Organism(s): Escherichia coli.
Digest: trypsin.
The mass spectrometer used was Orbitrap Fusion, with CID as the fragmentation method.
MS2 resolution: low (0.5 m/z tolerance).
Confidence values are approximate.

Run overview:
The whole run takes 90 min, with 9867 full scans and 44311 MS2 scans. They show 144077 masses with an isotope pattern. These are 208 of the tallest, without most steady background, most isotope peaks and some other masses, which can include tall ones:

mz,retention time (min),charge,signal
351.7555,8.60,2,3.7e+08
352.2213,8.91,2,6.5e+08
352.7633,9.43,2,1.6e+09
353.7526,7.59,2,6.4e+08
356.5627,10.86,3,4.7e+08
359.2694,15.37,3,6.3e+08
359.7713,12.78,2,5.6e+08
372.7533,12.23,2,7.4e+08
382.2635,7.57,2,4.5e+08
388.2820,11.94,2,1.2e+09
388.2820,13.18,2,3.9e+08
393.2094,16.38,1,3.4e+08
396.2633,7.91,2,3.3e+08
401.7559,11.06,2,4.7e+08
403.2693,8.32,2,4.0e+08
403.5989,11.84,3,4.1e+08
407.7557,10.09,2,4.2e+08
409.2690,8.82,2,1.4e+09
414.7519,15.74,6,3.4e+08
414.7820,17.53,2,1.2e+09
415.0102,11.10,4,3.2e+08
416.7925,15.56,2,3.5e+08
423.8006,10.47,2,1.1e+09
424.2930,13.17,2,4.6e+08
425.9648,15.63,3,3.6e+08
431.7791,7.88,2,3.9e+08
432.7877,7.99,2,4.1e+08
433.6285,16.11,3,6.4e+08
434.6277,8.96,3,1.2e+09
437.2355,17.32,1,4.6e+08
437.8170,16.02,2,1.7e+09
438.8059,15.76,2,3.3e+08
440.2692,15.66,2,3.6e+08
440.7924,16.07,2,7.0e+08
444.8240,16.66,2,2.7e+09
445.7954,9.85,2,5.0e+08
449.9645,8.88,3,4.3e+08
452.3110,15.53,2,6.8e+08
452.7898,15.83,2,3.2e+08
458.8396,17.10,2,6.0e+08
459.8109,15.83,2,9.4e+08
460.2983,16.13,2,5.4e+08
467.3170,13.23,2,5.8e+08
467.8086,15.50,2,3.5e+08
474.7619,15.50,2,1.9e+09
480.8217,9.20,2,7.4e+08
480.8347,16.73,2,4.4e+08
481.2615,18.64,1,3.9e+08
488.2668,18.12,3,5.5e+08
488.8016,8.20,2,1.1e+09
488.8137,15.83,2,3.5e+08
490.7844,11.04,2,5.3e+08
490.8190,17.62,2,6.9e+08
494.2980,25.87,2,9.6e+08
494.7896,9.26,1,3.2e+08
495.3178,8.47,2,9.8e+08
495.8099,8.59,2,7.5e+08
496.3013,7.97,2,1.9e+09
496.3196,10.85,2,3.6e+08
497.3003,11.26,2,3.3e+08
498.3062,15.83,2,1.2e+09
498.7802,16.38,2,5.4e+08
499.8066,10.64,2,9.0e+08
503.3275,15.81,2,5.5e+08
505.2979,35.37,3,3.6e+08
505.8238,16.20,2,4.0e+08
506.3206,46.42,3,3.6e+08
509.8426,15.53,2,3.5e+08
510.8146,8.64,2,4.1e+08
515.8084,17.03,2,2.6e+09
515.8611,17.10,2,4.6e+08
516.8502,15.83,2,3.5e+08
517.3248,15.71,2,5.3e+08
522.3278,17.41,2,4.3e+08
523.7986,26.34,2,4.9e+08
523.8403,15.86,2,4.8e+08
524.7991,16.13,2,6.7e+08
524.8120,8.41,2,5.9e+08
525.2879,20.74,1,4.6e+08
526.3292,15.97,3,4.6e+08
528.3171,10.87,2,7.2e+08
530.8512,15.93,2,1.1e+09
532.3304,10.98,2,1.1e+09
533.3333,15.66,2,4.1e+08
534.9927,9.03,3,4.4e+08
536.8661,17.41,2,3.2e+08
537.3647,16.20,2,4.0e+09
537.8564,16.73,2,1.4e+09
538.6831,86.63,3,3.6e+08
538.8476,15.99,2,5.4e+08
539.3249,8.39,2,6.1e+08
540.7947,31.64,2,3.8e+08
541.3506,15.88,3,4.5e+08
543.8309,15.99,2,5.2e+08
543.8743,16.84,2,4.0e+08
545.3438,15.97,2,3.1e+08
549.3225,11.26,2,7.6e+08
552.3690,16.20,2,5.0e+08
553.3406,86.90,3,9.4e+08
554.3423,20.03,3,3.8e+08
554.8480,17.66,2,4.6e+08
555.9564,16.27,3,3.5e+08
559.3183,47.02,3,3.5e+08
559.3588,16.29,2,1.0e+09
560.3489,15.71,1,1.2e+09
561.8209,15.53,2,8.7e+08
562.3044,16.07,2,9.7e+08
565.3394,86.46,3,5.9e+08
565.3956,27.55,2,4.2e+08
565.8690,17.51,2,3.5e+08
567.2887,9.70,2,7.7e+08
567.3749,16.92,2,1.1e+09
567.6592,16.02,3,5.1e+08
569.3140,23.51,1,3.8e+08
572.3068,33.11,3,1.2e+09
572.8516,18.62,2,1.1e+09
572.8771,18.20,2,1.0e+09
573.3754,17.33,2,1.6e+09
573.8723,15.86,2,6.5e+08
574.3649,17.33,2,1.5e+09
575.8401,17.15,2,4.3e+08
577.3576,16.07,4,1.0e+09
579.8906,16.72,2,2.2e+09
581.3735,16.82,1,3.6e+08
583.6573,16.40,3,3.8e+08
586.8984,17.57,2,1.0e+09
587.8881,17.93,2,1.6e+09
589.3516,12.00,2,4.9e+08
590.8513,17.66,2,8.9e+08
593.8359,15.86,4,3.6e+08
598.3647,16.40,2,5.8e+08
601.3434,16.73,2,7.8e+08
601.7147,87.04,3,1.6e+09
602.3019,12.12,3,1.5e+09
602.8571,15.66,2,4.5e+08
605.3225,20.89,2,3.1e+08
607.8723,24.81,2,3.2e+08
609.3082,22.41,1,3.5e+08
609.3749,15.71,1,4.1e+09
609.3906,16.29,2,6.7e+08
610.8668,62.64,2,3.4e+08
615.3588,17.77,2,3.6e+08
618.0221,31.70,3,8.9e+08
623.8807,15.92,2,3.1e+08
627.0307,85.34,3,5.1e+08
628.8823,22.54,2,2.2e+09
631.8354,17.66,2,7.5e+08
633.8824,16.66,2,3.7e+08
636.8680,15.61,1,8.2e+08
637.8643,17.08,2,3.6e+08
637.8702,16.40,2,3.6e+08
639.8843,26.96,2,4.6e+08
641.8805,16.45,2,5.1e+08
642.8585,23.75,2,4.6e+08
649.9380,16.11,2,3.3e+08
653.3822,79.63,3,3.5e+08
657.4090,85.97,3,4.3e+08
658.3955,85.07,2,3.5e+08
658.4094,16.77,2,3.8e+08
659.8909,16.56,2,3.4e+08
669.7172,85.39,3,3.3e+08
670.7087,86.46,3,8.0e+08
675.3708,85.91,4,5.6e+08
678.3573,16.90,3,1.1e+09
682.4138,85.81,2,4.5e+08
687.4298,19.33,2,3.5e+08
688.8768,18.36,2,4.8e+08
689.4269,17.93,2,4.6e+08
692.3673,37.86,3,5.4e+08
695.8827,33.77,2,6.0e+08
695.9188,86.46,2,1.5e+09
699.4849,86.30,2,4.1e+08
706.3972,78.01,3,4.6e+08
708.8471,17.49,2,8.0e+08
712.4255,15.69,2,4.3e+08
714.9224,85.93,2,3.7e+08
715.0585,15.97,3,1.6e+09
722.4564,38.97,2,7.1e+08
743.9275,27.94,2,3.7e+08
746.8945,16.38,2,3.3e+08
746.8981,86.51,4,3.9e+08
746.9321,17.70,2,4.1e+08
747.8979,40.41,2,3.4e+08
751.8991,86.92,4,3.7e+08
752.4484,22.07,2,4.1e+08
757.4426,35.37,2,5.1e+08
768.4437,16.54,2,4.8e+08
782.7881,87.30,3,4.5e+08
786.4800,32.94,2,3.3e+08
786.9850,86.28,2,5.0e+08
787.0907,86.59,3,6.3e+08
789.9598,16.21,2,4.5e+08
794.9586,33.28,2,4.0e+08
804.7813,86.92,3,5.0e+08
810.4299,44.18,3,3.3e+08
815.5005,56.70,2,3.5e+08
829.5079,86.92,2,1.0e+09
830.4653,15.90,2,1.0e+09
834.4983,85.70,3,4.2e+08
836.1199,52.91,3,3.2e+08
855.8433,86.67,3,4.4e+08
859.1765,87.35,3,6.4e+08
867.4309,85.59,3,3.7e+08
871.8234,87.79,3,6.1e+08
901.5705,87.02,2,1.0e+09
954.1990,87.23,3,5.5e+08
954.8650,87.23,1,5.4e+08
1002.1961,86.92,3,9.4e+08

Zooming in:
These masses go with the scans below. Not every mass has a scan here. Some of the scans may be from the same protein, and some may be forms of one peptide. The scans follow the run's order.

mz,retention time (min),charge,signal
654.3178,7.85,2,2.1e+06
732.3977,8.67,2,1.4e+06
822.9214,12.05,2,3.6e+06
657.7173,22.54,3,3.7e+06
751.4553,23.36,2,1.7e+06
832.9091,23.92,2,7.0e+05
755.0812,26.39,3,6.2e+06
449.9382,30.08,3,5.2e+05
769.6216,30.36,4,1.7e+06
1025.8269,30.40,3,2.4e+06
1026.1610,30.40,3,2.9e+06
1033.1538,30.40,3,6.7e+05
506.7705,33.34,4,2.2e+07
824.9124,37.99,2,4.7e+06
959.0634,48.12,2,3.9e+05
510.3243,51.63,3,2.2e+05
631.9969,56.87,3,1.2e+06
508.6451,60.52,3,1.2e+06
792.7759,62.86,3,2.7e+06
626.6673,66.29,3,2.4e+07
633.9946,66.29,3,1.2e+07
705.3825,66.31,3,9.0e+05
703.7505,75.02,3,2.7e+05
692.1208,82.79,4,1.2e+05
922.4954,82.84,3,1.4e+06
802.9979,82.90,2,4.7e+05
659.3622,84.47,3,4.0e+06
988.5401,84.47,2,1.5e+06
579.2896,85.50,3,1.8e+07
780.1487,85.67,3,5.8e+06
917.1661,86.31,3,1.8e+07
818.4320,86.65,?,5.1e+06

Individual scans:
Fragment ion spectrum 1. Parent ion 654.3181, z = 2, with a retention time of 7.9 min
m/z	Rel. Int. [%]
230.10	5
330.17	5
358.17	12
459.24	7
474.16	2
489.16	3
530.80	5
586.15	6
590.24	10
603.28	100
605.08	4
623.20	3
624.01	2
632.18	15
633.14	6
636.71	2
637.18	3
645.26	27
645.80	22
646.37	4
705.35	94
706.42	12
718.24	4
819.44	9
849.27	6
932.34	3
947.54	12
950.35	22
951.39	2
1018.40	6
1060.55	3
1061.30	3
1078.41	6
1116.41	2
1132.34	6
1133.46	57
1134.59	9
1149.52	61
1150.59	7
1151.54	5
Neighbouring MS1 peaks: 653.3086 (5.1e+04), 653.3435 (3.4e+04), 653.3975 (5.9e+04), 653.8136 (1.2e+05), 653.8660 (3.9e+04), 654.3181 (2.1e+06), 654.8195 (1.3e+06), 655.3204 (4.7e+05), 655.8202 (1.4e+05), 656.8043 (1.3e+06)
Peak assignments:
| m/z | ion |
|---|---|
| 603.28 | y5 |
| 705.35 | b4 |
| 1133.46 | b8 |
| 645.26 | precursor-H2O++ |
| 950.35 | y8 |
| 358.17 | b1 |
| 706.42 | b4 isotope |
| 947.54 | b6 |
| 590.24 | b3 |
| 1134.59 | b8 isotope |
| 819.44 | b5 |
| 459.24 | b2 |
| 586.15 | y5-NH3 |
| 849.27 | y7 |
| 1018.40 | b7 |
| 330.17 | a1 |
| 718.24 | y6 |
| 932.34 | y8-H2O |
| 489.16 | y4 |
| 1116.41 | b8-NH3 |
| 951.39 | y8 isotope |
Ranking:
* [TMT6plex]-QTMDNQADR	very high, 99%

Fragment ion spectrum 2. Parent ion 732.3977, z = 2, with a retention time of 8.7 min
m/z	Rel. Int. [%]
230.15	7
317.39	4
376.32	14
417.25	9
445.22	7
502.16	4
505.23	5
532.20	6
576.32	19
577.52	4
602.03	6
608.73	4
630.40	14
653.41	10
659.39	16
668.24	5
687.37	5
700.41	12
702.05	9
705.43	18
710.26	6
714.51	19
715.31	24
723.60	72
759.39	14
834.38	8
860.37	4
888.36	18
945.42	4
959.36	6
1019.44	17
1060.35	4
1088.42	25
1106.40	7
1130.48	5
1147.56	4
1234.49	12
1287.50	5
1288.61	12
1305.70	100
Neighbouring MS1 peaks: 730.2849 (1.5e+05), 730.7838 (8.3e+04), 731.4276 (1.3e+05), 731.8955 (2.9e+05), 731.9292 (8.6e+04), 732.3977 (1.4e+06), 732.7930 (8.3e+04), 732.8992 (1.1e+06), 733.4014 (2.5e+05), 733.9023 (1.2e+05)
Peak assignments:
| m/z | ion |
|---|---|
| 723.60 | precursor-H2O++ |
| 1088.42 | b8 |
| 576.32 | y3 |
| 705.43 | y4 |
| 888.36 | b6 |
| 1019.44 | y7 |
| 376.32 | y1 |
| 759.39 | b5 |
| 630.40 | b4 |
| 417.25 | a2 |
| 834.38 | y5 |
| 445.22 | b2 |
| 959.36 | b7 |
| 687.37 | y4-H2O |
| 505.23 | y2 |
| 1130.48 | y8-NH3 |
| 945.42 | y6-NH3 |
| 860.37 | a6 |
| 1147.56 | y8 |
| 577.52 | y3 isotope |
| 502.16 | b3 |
Ranking:
* [TMT6plex]-SQGQEEAEK[TMT6plex]	very high, 99%

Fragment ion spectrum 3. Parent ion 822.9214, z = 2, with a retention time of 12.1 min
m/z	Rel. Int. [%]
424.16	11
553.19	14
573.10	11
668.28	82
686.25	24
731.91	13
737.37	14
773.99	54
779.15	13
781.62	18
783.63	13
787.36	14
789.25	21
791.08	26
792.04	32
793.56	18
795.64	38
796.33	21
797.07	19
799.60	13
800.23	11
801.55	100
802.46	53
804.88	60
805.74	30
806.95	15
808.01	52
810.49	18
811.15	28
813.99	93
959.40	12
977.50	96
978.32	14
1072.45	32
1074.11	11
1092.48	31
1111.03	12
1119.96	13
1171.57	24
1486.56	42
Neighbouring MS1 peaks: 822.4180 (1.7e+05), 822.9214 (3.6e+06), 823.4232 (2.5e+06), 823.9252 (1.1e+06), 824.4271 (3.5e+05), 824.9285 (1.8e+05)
Peak assignments:
| m/z | ion |
|---|---|
| 977.50 | y8 |
| 813.99 | precursor-H2O++ |
| 668.28 | b4 |
| 1072.45 | b7 |
| 1092.48 | y9 |
| 686.25 | y6 |
| 1171.57 | b8 |
| 553.19 | b3 |
| 978.32 | y8 isotope |
| 959.40 | b6 |
| 573.10 | y5 |
| 424.16 | b2 |
Ranking:
* [TMT6plex]-GHEDYQIVGNQR	very high, 99%

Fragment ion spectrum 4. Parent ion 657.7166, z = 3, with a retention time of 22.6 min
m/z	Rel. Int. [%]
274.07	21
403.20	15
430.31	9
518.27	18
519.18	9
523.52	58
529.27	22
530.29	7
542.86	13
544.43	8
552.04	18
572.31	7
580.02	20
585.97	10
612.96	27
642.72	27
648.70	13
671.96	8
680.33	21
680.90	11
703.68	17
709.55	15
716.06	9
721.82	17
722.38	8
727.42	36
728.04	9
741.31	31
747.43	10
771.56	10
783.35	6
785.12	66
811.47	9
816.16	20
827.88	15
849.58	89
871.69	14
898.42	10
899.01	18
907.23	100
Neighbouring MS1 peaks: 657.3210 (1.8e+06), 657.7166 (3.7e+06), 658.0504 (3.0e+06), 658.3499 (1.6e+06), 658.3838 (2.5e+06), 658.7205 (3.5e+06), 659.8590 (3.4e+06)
Peak assignments:
| m/z | ion |
|---|---|
| 849.58 | b12++ |
| 785.12 | b11++ |
| 727.42 | b10++ |
| 529.27 | b3 |
| 274.07 | y2 |
| 518.27 | y4 |
| 899.01 | b13++ |
| 721.82 | y11++ |
| 827.88 | y13++ |
| 403.20 | y3 |
| 771.56 | y12++ |
| 811.47 | b6 |
| 430.31 | b2 |
| 530.29 | b3 isotope |
| 783.35 | a6 |
Ranking:
* [TMT6plex]-SIVPNALGK[TMT6plex]DDEVR	very high, 99%

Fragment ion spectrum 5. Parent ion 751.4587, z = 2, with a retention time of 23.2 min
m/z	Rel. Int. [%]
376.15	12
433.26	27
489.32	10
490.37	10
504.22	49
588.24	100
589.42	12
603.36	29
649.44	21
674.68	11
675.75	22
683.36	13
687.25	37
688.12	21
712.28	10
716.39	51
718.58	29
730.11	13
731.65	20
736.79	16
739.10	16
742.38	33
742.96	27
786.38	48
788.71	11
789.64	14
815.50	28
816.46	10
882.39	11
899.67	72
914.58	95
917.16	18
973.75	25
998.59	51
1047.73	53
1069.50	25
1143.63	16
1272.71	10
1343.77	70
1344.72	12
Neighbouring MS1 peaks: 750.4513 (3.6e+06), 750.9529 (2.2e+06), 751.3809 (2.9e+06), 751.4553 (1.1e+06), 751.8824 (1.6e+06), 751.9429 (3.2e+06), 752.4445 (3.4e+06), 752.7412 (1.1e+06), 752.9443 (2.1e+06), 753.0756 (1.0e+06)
Peak assignments:
| m/z | ion |
|---|---|
| 588.24 | b3 |
| 914.58 | y7 |
| 716.39 | y5 |
| 998.59 | b7 |
| 504.22 | y3 |
| 786.38 | b5 |
| 687.25 | b4 |
| 742.38 | precursor-H2O++ |
| 603.36 | y4 |
| 815.50 | y6 |
| 433.26 | y2 |
| 1069.50 | b8 |
| 688.12 | b4 isotope |
| 1143.63 | y9 |
| 589.42 | b3 isotope |
| 376.15 | y1 |
| 882.39 | b6-NH3 |
| 816.46 | y6 isotope |
Ranking:
* [TMT6plex]-ENDVVLVAGK[TMT6plex]	very high, 99%

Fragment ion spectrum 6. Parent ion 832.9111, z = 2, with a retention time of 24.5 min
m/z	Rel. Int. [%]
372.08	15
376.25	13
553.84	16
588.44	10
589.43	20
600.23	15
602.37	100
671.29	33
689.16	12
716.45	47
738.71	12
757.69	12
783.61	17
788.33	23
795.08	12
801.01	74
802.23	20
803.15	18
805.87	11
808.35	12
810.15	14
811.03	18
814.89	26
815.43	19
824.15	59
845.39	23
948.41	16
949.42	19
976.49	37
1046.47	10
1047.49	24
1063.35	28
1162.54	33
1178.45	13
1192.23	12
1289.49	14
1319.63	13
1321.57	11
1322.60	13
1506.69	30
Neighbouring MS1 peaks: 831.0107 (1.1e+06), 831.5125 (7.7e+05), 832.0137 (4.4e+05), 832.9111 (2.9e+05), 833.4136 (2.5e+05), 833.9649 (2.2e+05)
Peak assignments:
| m/z | ion |
|---|---|
| 602.37 | y3 |
| 824.15 | precursor-H2O++ |
| 716.45 | y4 |
| 976.49 | y6 |
| 1162.54 | y8 |
| 671.29 | b6-H2O |
| 1063.35 | b9 |
| 1047.49 | y7 |
| 845.39 | y5 |
| 949.42 | b8 |
| 372.08 | b3-H2O |
| 600.23 | b5-H2O |
| 1289.49 | b11 |
| 376.25 | y1 |
| 689.16 | b6 |
| 1046.47 | b9-NH3 |
Ranking:
* EM[Oxidation]LLDAMENPEK[TMT6plex]	very high, 99%

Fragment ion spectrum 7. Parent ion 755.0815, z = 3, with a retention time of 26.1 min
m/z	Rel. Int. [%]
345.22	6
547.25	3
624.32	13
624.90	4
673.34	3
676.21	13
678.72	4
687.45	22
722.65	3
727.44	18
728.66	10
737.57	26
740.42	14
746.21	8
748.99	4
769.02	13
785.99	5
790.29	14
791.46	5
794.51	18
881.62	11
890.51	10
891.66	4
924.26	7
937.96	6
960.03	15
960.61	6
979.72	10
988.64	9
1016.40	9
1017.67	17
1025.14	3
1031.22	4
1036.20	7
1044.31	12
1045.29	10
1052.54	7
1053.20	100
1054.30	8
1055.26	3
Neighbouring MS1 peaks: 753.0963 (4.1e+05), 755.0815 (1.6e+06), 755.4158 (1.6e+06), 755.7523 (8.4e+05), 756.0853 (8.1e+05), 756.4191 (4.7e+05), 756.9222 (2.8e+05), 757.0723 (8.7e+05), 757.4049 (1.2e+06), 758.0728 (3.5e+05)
Peak assignments:
| m/z | ion |
|---|---|
| 737.57 | y10++ |
| 687.45 | b8++ |
| 727.44 | y6 |
| 794.51 | y11++ |
| 960.03 | y14++ |
| 790.29 | b5 |
| 676.21 | b4 |
| 624.32 | y8++ |
| 769.02 | b9++ |
| 881.62 | b11++ |
| 890.51 | y7 |
| 988.64 | b13++ |
| 1016.40 | b7 |
| 1036.20 | b14-H2O++ |
| 937.96 | b12++ |
| 345.22 | b1 |
| 791.46 | b5 isotope |
| 748.99 | precursor-H2O+++ |
| 891.66 | y7 isotope |
| 547.25 | b3 |
Ranking:
* [TMT6plex]-DAMENPEK[TMT6plex]YPQLTIR	very high, 99%

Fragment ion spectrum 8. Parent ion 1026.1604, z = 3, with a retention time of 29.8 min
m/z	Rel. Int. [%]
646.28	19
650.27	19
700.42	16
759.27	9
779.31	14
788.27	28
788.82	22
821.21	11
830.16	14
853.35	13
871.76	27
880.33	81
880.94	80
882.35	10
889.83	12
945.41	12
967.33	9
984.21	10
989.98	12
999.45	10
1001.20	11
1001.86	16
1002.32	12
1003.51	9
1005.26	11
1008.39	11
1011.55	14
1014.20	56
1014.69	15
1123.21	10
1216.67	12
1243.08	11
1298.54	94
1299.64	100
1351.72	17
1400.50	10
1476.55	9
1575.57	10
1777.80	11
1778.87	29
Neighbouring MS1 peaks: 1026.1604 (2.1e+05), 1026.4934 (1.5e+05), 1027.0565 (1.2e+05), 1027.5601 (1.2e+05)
Peak assignments:
| m/z | ion |
|---|---|
| 1299.64 | y13 |
| 880.33 | b16-H2O++ |
| 788.27 | b14++ |
| 646.28 | y6 |
| 650.27 | y13++ |
| 1351.72 | b26++ |
| 779.31 | b14-H2O++ |
| 1002.32 | b9 |
| 945.41 | y9 or b8 |
| 889.83 | b16++ |
| 1777.80 | b16 |
| 1575.57 | b14 |
| 1400.50 | y14 |
| 1003.51 | b9 isotope |
| 1476.55 | b13 |
| 759.27 | y7 |
Ranking:
* [TMT6plex]-DALNSGSAGTEDEVTTPAADN[Deamidated]AIAEAAER	moderate, 70%
* [TMT6plex]-DALNSGSAGTEDEVTTPAADNAIAEAAER at M+1	very low, 10%
* another sequence or form	very low, 20%
Deamidation and a 13C precursor both add about 1 Da.

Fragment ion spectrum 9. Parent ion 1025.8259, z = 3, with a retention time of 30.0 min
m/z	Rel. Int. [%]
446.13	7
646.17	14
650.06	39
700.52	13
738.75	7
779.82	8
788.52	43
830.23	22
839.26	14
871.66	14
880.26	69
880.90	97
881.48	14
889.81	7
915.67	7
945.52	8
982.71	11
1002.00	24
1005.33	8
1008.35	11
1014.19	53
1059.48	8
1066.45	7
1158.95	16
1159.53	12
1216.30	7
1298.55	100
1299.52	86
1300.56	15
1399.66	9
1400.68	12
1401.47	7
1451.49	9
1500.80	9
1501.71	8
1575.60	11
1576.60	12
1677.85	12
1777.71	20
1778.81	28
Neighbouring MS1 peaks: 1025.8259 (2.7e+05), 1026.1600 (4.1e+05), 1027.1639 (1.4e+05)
Peak assignments:
| m/z | ion |
|---|---|
| 1298.55 | y13 |
| 1299.52 | y13 isotope |
| 880.26 | b16-H2O++ |
| 788.52 | b14++ |
| 650.06 | y13++ |
| 830.23 | y8 |
| 1777.71 | b16 |
| 1158.95 | b22++ |
| 646.17 | y6 |
| 839.26 | b15++ |
| 700.52 | y14++ |
| 1576.60 | b14 isotope |
| 1575.60 | b14 |
| 1451.49 | b28++ |
| 1399.66 | y14 |
| 1500.80 | y15 |
| 1059.48 | y10 |
| 779.82 | b14-H2O++ or b14-NH3++ |
| 1501.71 | y15 isotope |
| 945.52 | b8 |
| 889.81 | b16++ |
| 738.75 | b13++ |
| 446.13 | y4 |
Ranking:
* [TMT6plex]-DALNSGSAGTEDEVTTPAADNAIAEAAER	high, 90%

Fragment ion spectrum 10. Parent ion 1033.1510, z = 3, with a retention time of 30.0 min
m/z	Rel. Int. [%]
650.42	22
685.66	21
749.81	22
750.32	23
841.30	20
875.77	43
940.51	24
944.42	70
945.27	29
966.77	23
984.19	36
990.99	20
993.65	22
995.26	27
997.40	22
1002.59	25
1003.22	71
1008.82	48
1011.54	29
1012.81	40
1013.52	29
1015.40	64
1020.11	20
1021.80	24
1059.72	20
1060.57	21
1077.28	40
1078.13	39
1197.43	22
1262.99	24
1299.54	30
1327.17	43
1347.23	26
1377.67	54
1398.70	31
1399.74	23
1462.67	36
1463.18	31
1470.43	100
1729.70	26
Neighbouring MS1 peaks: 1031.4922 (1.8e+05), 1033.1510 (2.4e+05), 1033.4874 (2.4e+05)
Peak assignments: nothing assigned
Ranking: none found

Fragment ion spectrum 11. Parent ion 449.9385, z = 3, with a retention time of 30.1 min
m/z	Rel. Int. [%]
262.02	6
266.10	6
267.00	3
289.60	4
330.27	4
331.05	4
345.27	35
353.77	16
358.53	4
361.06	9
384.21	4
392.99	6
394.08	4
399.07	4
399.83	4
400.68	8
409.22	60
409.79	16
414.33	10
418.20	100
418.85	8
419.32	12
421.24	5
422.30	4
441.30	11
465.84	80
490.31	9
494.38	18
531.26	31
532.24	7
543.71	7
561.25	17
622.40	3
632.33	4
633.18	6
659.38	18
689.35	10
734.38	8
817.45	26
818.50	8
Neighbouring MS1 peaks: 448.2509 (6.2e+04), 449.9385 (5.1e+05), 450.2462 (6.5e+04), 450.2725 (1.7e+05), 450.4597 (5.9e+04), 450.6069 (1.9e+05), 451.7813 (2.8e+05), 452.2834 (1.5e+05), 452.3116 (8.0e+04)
Peak assignments:
| m/z | ion |
|---|---|
| 418.20 | y4 |
| 465.84 | b6++ |
| 409.22 | b5++ |
| 345.27 | b4++ |
| 531.26 | y5 |
| 817.45 | b5 |
| 659.38 | y6 |
| 494.38 | b7++ |
| 561.25 | b3 |
| 689.35 | b4 |
| 490.31 | b2 |
| 361.06 | y3 |
| 818.50 | b5 isotope |
| 532.24 | y5 isotope |
| 543.71 | b8++ |
| 262.02 | y2 |
| 266.10 | y5++ |
| 330.27 | y6++ |
Ranking:
* [TMT6plex]-FIAQQLGVSR	very high, 99%

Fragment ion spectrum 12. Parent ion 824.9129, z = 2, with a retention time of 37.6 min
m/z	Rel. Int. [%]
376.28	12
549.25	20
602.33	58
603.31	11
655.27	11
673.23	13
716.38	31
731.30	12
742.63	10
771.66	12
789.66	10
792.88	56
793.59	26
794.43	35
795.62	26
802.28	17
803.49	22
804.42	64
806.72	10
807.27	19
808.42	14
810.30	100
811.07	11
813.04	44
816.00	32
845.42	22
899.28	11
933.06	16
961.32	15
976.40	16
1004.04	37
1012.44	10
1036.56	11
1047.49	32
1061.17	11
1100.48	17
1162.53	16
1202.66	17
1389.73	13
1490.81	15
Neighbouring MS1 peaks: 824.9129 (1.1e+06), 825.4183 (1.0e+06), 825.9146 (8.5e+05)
Relative to scan 6, this peptide measures about 16.00 Da lighter. Shared peaks include that scan's y1, y3, y4, y5, y6, y7 and y8. Shifted by that mass: scan 6's b6 to 673.23.
Peak assignments:
| m/z | ion |
|---|---|
| 804.42 | b7 |
| 602.33 | y3 |
| 1047.49 | y7 |
| 816.00 | precursor-H2O++ |
| 716.38 | y4 |
| 845.42 | y5 |
| 1162.53 | y8 |
| 976.40 | y6 |
| 673.23 | b6 |
| 376.28 | y1 |
| 603.31 | y3 isotope |
| 655.27 | b6-H2O |
Ranking:
* EMLLDAMENPEK[TMT6plex]	very high, 99%

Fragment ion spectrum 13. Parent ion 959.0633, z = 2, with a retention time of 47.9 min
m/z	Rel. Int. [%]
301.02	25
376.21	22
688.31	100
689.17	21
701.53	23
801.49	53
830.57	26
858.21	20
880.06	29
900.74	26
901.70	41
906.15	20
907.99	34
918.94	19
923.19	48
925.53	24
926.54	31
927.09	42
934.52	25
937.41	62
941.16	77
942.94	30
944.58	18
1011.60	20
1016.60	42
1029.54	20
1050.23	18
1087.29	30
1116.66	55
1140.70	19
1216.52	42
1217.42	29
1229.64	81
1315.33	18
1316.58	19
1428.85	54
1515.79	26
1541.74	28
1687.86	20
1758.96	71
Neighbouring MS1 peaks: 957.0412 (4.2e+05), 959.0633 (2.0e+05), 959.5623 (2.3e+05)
Peak assignments:
| m/z | ion |
|---|---|
| 688.31 | b6 |
| 1229.64 | y9 |
| 1116.66 | y8 |
| 1428.85 | b13 |
| 801.49 | b7 |
| 1016.60 | b9 |
| 1216.52 | b11 |
| 901.70 | y6 |
| 1087.29 | b10 |
| 1217.42 | b11 isotope |
| 1541.74 | b14 |
| 830.57 | y5 |
| 1515.79 | y13 |
| 301.02 | b1 |
| 701.53 | y4 |
| 376.21 | y1 |
| 689.17 | b6 isotope |
| 1011.60 | y7-H2O |
| 1029.54 | y7 |
Ranking:
* [TMT6plex]-ATGGGDISQAEVLLK[TMT6plex]	very high, 99%

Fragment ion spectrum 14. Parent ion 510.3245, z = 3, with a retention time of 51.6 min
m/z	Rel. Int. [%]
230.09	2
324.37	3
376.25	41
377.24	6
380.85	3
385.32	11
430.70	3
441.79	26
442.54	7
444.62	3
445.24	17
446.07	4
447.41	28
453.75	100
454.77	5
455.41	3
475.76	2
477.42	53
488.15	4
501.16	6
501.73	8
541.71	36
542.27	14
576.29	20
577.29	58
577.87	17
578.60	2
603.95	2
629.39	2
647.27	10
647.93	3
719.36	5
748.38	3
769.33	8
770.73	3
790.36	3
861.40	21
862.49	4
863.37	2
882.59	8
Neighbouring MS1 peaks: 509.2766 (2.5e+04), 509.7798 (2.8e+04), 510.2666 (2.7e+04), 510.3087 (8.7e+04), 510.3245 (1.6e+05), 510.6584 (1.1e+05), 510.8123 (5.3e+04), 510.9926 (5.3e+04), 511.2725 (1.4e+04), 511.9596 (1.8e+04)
Peak assignments:
| m/z | ion |
|---|---|
| 577.29 | b10++ |
| 477.42 | b8++ |
| 376.25 | y1 |
| 541.71 | b9++ |
| 447.41 | y2 |
| 441.79 | b7++ |
| 576.29 | y3 |
| 385.32 | b6++ |
| 647.27 | y4 |
| 882.59 | b7 |
| 769.33 | b6 |
| 377.24 | y1 isotope |
| 324.37 | y4++ |
| 380.85 | y5++ |
| 629.39 | y4-H2O |
Ranking:
* [TMT6plex]-QGVAAIIAEAK[TMT6plex]	very high, 99%

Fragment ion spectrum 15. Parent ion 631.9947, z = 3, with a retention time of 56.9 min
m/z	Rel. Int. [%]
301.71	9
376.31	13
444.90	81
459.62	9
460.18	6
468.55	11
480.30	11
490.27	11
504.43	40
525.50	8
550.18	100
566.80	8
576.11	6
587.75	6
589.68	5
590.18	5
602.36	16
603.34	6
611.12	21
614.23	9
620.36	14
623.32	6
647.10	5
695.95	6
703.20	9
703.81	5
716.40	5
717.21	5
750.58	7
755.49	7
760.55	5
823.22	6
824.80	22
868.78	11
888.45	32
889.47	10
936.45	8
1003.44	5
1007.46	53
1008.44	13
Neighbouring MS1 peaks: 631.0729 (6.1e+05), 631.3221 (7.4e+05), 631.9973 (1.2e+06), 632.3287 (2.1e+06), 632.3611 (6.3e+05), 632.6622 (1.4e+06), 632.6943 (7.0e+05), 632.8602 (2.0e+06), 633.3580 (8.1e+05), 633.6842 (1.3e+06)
Peak assignments:
| m/z | ion |
|---|---|
| 602.36 | y3 |
| 376.31 | y1 |
| 490.27 | b2 |
| 301.71 | y3++ |
| 703.20 | y10++ |
| 525.50 | b7++ |
Ranking:
* [TMT6plex]-EMLLDAM[Oxidation]ENPEK[TMT6plex]	high, 85%
* [TMT6plex]-EM[Oxidation]LLDAMENPEK[TMT6plex]	very low, 5%
The fragments leave the site open.

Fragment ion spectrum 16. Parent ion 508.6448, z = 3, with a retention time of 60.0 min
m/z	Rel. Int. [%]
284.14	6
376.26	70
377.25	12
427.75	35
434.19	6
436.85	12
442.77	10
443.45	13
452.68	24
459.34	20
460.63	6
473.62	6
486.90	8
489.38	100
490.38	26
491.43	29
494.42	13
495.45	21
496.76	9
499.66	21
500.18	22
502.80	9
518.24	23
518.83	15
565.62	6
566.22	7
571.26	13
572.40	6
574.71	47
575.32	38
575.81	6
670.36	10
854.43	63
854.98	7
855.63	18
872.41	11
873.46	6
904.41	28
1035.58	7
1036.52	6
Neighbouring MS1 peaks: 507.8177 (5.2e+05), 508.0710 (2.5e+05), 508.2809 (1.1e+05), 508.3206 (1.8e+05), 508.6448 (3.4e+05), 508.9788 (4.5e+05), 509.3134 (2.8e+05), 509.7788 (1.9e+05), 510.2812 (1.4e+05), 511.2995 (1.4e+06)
Peak assignments:
| m/z | ion |
|---|---|
| 489.38 | y2 |
| 376.26 | y1 |
| 854.43 | y5 |
| 574.71 | b8++ |
| 427.75 | y5++ |
| 490.38 | y2 isotope |
| 518.24 | b7++ |
| 571.26 | b3 |
| 377.25 | y1 isotope |
| 436.85 | b6++ |
| 872.41 | b6 |
| 670.36 | b4 |
| 502.80 | precursor-H2O+++ |
| 1035.58 | b7 |
| 873.46 | b6 isotope |
| 572.40 | b3 isotope |
Ranking:
* [TMT6plex]-DLIVDSYIK[TMT6plex]	very high, 99%

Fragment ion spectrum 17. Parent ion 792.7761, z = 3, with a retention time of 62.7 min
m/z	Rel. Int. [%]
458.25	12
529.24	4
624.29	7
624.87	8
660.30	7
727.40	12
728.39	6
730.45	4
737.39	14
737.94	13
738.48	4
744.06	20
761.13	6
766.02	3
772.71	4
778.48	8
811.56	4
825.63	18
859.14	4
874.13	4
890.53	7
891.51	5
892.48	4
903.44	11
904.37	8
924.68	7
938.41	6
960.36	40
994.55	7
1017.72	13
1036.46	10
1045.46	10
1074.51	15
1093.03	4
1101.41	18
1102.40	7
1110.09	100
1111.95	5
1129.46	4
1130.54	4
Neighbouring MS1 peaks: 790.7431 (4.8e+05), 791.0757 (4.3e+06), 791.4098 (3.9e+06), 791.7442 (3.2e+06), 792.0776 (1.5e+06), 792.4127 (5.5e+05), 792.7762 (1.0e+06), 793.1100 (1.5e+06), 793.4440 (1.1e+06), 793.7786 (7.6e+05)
Relative to scan 7, the neutral mass is about 113.08 Da heavier. Shared peaks include that scan's y6, y7, y10++ and y14++. Moved by the same mass, divided by the ion's charge: scan 7's b1 to 458.25 (b2 here), b3 to 660.30 (b4 here), b5 to 903.44 (b6 here), b7 to 1129.46 (b8 here), b8++ to 744.06 (b9++ here).
Peak assignments:
| m/z | ion |
|---|---|
| 960.36 | y14++ |
| 744.06 | b9++ |
| 825.63 | b10++ |
| 1101.41 | b15++ |
| 737.39 | y10++ |
| 1017.72 | y15++ |
| 458.25 | b2 |
| 727.40 | y6 |
| 903.44 | b6 |
| 1045.46 | b14++ |
| 1036.46 | b14-H2O++ or b14-NH3++ |
| 624.87 | y8++ |
| 904.37 | b6 isotope |
| 924.68 | y13++ |
| 660.30 | b4 |
| 994.55 | b13++ |
| 890.53 | y7 |
| 1129.46 | b8 |
| 874.13 | b11++ |
| 859.14 | y12++ |
| 529.24 | b3 |
Ranking:
* [TMT6plex]-LDAMENPEK[TMT6plex]YPQLTIR	very high, 99%

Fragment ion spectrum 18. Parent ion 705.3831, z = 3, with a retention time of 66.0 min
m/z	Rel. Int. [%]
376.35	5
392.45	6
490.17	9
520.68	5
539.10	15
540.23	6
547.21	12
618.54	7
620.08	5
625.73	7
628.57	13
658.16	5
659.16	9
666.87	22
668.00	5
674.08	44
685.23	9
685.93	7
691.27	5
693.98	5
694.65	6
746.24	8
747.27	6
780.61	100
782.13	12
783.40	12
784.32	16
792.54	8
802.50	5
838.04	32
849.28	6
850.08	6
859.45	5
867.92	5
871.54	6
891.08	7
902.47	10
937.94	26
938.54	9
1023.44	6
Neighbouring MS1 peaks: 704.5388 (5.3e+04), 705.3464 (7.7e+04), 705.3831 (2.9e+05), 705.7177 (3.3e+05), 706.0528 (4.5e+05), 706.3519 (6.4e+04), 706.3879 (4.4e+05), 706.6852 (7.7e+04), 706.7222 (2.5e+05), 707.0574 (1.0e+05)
Peak assignments:
| m/z | ion |
|---|---|
| 628.57 | b9++ |
| 547.21 | b8++ |
| 783.40 | b5 |
| 659.16 | y5 |
| 490.17 | b2 |
| 685.23 | b10++ |
| 746.24 | y6 |
| 792.54 | b12++ |
| 859.45 | y7 |
Ranking:
* [TMT6plex]-EMHGVPVIYLSQLNER	very high, 99%

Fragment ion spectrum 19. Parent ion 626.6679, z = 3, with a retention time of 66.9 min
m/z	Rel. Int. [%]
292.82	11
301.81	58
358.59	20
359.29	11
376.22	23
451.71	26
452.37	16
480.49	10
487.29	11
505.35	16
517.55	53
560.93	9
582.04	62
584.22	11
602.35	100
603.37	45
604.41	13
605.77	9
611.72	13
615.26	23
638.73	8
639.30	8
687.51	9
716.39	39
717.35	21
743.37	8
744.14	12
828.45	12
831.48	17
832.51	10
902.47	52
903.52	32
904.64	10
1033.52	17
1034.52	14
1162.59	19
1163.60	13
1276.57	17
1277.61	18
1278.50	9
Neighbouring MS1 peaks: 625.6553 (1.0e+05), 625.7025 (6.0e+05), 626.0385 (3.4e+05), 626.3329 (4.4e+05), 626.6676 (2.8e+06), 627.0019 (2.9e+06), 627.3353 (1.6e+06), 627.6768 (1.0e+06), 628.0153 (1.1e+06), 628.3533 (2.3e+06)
Against scan 12, the neutral mass is about 229.17 Da heavier. Shared peaks include scan 12's y1 and y3. Moved by the same mass: scan 12's b6 to 902.47, b7 to 1033.52.
Peak assignments:
| m/z | ion |
|---|---|
| 602.35 | y3 |
| 582.04 | y8++ or b8++ |
| 301.81 | y3++ |
| 517.55 | b7++ |
| 902.47 | b6 |
| 716.39 | y4 or b4 |
| 903.52 | b6 isotope |
| 451.71 | b6++ |
| 376.22 | y1 |
| 1162.59 | y8 or b8 |
| 831.48 | b5 |
| 1033.52 | b7 |
| 1276.57 | b9 |
| 505.35 | y2 |
| 1034.52 | b7 isotope |
| 828.45 | y5-NH3 |
| 487.29 | y2-H2O |
| 832.51 | b5 isotope |
| 687.51 | b10++ |
| 639.30 | b9++ |
Ranking:
* [TMT6plex]-EMLLDAMENPEK[TMT6plex]	very high, 99%

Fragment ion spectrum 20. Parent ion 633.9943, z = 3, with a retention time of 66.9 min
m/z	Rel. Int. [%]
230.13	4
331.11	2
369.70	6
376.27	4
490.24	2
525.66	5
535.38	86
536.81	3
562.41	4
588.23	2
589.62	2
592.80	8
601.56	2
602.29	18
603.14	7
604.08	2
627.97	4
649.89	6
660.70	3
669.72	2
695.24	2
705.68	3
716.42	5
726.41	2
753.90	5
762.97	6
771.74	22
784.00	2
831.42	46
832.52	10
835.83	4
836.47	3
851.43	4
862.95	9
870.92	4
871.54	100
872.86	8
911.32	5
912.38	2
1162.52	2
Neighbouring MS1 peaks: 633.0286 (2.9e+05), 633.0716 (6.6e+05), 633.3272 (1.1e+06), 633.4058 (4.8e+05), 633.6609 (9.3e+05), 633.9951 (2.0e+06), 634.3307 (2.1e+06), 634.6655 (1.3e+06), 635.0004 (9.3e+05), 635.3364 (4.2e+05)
Peak assignments: nothing assigned
Ranking: no confident match

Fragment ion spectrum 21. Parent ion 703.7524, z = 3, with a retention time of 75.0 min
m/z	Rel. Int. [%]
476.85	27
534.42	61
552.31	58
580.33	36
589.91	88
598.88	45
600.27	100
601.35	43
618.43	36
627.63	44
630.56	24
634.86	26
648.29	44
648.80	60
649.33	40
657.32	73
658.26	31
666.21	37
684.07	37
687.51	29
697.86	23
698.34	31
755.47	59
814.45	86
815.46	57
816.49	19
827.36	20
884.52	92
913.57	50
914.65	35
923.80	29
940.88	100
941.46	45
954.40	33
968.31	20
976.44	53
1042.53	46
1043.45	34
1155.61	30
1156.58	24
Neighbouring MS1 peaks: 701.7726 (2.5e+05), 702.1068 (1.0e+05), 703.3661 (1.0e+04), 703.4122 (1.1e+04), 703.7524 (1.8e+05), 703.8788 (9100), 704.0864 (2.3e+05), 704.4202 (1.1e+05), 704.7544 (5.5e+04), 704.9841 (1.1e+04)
Peak assignments:
| m/z | ion |
|---|---|
| 600.27 | y5 |
| 940.88 | y15++ |
| 814.45 | y7 |
| 534.42 | b8++ |
| 648.80 | b10++ |
| 755.47 | b12++ |
| 815.46 | y7 isotope |
| 913.57 | y8 |
| 1042.53 | y9 |
| 598.88 | b9++ |
| 601.35 | y5 isotope |
| 914.65 | y8 isotope |
| 1043.45 | y9 isotope |
| 954.40 | b7 |
| 1155.61 | y10 |
| 687.51 | b4 |
| 1156.58 | y10 isotope |
| 697.86 | precursor-H2O+++ |
| 827.36 | a6 |
| 968.31 | b16++ |
Ranking:
* DLTK[TMT6plex]PAVLEVITPTQVR	very high, 99%

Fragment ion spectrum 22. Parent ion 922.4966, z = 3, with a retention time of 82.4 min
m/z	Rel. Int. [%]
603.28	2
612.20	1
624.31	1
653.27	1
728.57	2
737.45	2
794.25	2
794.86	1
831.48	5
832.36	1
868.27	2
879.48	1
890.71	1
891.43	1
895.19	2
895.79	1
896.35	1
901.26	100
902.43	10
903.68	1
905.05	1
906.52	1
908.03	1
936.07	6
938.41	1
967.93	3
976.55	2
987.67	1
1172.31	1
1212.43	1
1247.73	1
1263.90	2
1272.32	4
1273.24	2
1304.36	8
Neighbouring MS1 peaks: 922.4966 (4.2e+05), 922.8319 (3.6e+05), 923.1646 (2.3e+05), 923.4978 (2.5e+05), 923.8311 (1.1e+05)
Peak assignments:
| m/z | ion |
|---|---|
| 831.48 | b5 |
| 967.93 | y14++ |
| 737.45 | y10++ |
| 603.28 | b3 |
| 832.36 | b5 isotope |
Ranking:
* [TMT6plex]-EMLLDAM[Oxidation]ENPEK[TMT6plex]YPQLTIR	high, 90%

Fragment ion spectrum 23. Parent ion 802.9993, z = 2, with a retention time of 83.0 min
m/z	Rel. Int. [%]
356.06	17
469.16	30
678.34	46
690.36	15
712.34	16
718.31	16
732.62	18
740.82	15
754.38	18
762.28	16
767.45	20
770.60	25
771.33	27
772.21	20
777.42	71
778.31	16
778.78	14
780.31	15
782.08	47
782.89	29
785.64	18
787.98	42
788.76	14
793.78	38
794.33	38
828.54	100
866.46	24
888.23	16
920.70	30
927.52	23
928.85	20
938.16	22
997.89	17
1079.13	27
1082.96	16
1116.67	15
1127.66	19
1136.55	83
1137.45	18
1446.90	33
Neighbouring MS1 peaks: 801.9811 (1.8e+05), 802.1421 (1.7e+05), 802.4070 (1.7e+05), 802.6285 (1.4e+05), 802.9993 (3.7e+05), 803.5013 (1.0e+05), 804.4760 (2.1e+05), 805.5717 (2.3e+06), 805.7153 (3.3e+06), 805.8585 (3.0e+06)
Peak assignments:
| m/z | ion |
|---|---|
| 828.54 | y6 |
| 777.42 | b5 |
| 678.34 | b4 |
| 794.33 | precursor-H2O++ |
| 927.52 | y7 |
| 1127.66 | y9 |
| 778.31 | b5 isotope |
Ranking:
* [TMT6plex]-TFSIVPNALGK[TMT6plex]	very low, 25%
* another sequence or form	moderate, 75%

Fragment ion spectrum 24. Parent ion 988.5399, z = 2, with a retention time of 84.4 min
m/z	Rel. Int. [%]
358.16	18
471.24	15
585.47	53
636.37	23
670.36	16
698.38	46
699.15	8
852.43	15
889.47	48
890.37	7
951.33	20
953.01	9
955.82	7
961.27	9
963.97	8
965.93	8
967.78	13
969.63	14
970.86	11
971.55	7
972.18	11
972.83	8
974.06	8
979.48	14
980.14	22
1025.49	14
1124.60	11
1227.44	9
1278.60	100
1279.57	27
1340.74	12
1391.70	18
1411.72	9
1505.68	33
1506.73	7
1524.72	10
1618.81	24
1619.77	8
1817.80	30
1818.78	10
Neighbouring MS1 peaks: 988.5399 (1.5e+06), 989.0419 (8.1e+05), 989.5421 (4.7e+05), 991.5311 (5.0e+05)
Peak assignments:
| m/z | ion |
|---|---|
| 1278.60 | y11 |
| 585.47 | b3 |
| 698.38 | b4 |
| 1505.68 | y13 |
| 1279.57 | y11 isotope |
| 1618.81 | y14 |
| 636.37 | y5 |
| 951.33 | y8 |
| 358.16 | b1 |
| 1391.70 | y12 |
| 670.36 | a4 |
| 471.24 | b2 |
| 852.43 | y7 |
| 1025.49 | b7 |
| 979.48 | precursor-H2O++ |
| 1340.74 | b10 |
| 1124.60 | b8 |
| 1524.72 | b12 |
| 1411.72 | b11 |
| 1619.77 | y14 isotope |
Ranking:
* [TMT6plex]-QINLPTEVSEAIYNR	very high, 99%

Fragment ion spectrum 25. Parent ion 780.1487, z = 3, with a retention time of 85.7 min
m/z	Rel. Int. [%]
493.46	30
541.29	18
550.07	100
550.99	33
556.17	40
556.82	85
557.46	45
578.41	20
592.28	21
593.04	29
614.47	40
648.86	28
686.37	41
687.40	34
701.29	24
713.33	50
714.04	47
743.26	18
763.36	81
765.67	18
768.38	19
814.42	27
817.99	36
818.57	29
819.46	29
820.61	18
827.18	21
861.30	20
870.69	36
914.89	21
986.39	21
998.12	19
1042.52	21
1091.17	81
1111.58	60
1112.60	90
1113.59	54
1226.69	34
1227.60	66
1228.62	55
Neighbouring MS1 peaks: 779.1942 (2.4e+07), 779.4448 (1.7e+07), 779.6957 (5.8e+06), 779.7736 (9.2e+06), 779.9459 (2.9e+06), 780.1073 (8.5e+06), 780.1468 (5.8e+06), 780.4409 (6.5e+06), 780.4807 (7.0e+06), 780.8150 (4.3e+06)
Against scan 21, the neutral mass is about 229.19 Da heavier. The peaks in common include scan 21's y7 and y9. Shifted by that mass, divided by the ion's charge: that scan's b8++ to 648.86, b9++ to 713.33, b10++ to 763.36.
Peak assignments:
| m/z | ion |
|---|---|
| 763.36 | b10++ |
| 713.33 | b9++ |
| 819.46 | b11++ |
| 648.86 | b8++ |
| 814.42 | y7 |
| 701.29 | y6 |
| 1042.52 | y9 |
| 592.28 | b7++ |
| 578.41 | y10++ |
| 861.30 | b12-H2O++ |
| 541.29 | b3-H2O |
Ranking:
* [TMT6plex]-DLTK[TMT6plex]PAVLEVITPTQVR	high, 85%
* another sequence or form	very low, 15%

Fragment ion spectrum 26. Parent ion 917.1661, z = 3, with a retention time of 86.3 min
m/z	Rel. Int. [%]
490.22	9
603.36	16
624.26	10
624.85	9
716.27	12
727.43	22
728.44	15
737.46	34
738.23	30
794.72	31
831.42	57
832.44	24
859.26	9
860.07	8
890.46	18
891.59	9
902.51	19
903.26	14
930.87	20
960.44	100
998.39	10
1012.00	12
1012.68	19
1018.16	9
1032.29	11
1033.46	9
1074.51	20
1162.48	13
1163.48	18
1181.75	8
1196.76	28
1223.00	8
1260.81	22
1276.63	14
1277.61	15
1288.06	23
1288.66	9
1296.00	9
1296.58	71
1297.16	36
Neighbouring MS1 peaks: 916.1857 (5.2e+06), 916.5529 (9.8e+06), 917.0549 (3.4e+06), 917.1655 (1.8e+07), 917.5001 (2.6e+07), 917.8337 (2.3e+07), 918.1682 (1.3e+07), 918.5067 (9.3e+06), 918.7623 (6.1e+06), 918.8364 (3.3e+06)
Compared with scan 22, this peptide measures about 15.99 Da lighter. Shared peaks include scan 22's b3, b5 and y10++.
Peak assignments:
| m/z | ion |
|---|---|
| 960.44 | y14++ |
| 831.42 | b5 |
| 737.46 | y10++ |
| 794.72 | y11++ |
| 832.44 | b5 isotope |
| 1288.06 | b18++ |
| 727.43 | y6 |
| 930.87 | b12++ |
| 1074.51 | y16++ |
| 902.51 | b6 |
| 890.46 | y7 |
| 603.36 | b3 |
| 1276.63 | b9 |
| 1162.48 | b8 |
| 1012.00 | b13++ |
| 891.59 | y7 isotope |
| 490.22 | b2 |
| 859.26 | y12++ |
Ranking:
* [TMT6plex]-EMLLDAMENPEK[TMT6plex]YPQLTIR	very high, 99%

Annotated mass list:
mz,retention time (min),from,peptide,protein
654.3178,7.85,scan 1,[TMT6plex]-QTMDNQADR,hflC
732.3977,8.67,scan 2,[TMT6plex]-SQGQEEAEK[TMT6plex],hflC
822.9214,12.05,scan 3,[TMT6plex]-GHEDYQIVGNQR,murE
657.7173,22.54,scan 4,[TMT6plex]-SIVPNALGK[TMT6plex]DDEVR,pflB
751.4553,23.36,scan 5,[TMT6plex]-ENDVVLVAGK[TMT6plex],murE
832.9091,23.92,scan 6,EM[Oxidation]LLDAMENPEK[TMT6plex],pflB
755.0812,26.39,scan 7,[TMT6plex]-DAMENPEK[TMT6plex]YPQLTIR,pflB
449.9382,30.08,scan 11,[TMT6plex]-FIAQQLGVSR,rsuA
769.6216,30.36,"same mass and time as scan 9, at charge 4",[TMT6plex]-DALNSGSAGTEDEVTTPAADNAIAEAAER,hflC
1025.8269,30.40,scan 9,[TMT6plex]-DALNSGSAGTEDEVTTPAADNAIAEAAER,hflC
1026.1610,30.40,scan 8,[TMT6plex]-DALNSGSAGTEDEVTTPAADN[Deamidated]AIAEAAER (uncertain),"hflC, if the peptide is right"
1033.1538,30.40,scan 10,unknown,-
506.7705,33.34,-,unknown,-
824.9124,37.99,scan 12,EMLLDAMENPEK[TMT6plex],pflB
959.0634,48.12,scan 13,[TMT6plex]-ATGGGDISQAEVLLK[TMT6plex],hflC
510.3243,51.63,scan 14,[TMT6plex]-QGVAAIIAEAK[TMT6plex],murE
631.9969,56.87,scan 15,[TMT6plex]-EMLLDAM[Oxidation]ENPEK[TMT6plex] (site uncertain),pflB
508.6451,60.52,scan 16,[TMT6plex]-DLIVDSYIK[TMT6plex],hflC
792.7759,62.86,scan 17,[TMT6plex]-LDAMENPEK[TMT6plex]YPQLTIR,pflB
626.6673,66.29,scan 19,[TMT6plex]-EMLLDAMENPEK[TMT6plex],pflB
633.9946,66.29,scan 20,unknown,-
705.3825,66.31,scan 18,[TMT6plex]-EMHGVPVIYLSQLNER,murE
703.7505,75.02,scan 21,DLTK[TMT6plex]PAVLEVITPTQVR,rsuA
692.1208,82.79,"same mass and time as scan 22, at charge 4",[TMT6plex]-EMLLDAM[Oxidation]ENPEK[TMT6plex]YPQLTIR,pflB
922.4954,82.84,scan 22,[TMT6plex]-EMLLDAM[Oxidation]ENPEK[TMT6plex]YPQLTIR,pflB
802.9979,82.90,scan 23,[TMT6plex]-TFSIVPNALGK[TMT6plex] (only a guess),"pflB, if the peptide is right"
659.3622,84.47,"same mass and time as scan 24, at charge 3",[TMT6plex]-QINLPTEVSEAIYNR,hflC
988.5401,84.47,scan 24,[TMT6plex]-QINLPTEVSEAIYNR,hflC
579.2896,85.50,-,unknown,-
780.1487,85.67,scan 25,[TMT6plex]-DLTK[TMT6plex]PAVLEVITPTQVR,rsuA
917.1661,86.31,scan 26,[TMT6plex]-EMLLDAMENPEK[TMT6plex]YPQLTIR,pflB
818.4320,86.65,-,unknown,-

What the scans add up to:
- Scans 1, 2, 9, 13, 16 and 24: 6 peptides of Modulator of FtsH protease HflC (hflC, P0ABC5). These scans cover residues 70-78, 86-94, 106-120, 153-181, 212-226 and 240-248 of its 334 residues. Scan 8 may belong here too.
- Scans 3, 5, 14 and 18: 4 peptides of UDP-N-acetylmuramoyl-L-alanyl-D-glutamate--2,6-diaminopimelate ligase (murE, Q8X9Z2). These scans cover residues 58-68, 78-93 and 457-478 of its 495 residues.
- Scans 4, 6, 7, 12, 15, 17, 19, 22 and 26: 5 peptides of Formate acetyltransferase 1 (pflB, P09373). These scans cover residues 669-682 and 714-732 of its 760 residues. Scan 23 may belong here too.
- Scans 11, 21 and 25: 2 peptides of Ribosomal small subunit pseudouridine synthase A (rsuA, P0AA45). These scans cover residues 6-15 and 159-175 of its 231 residues.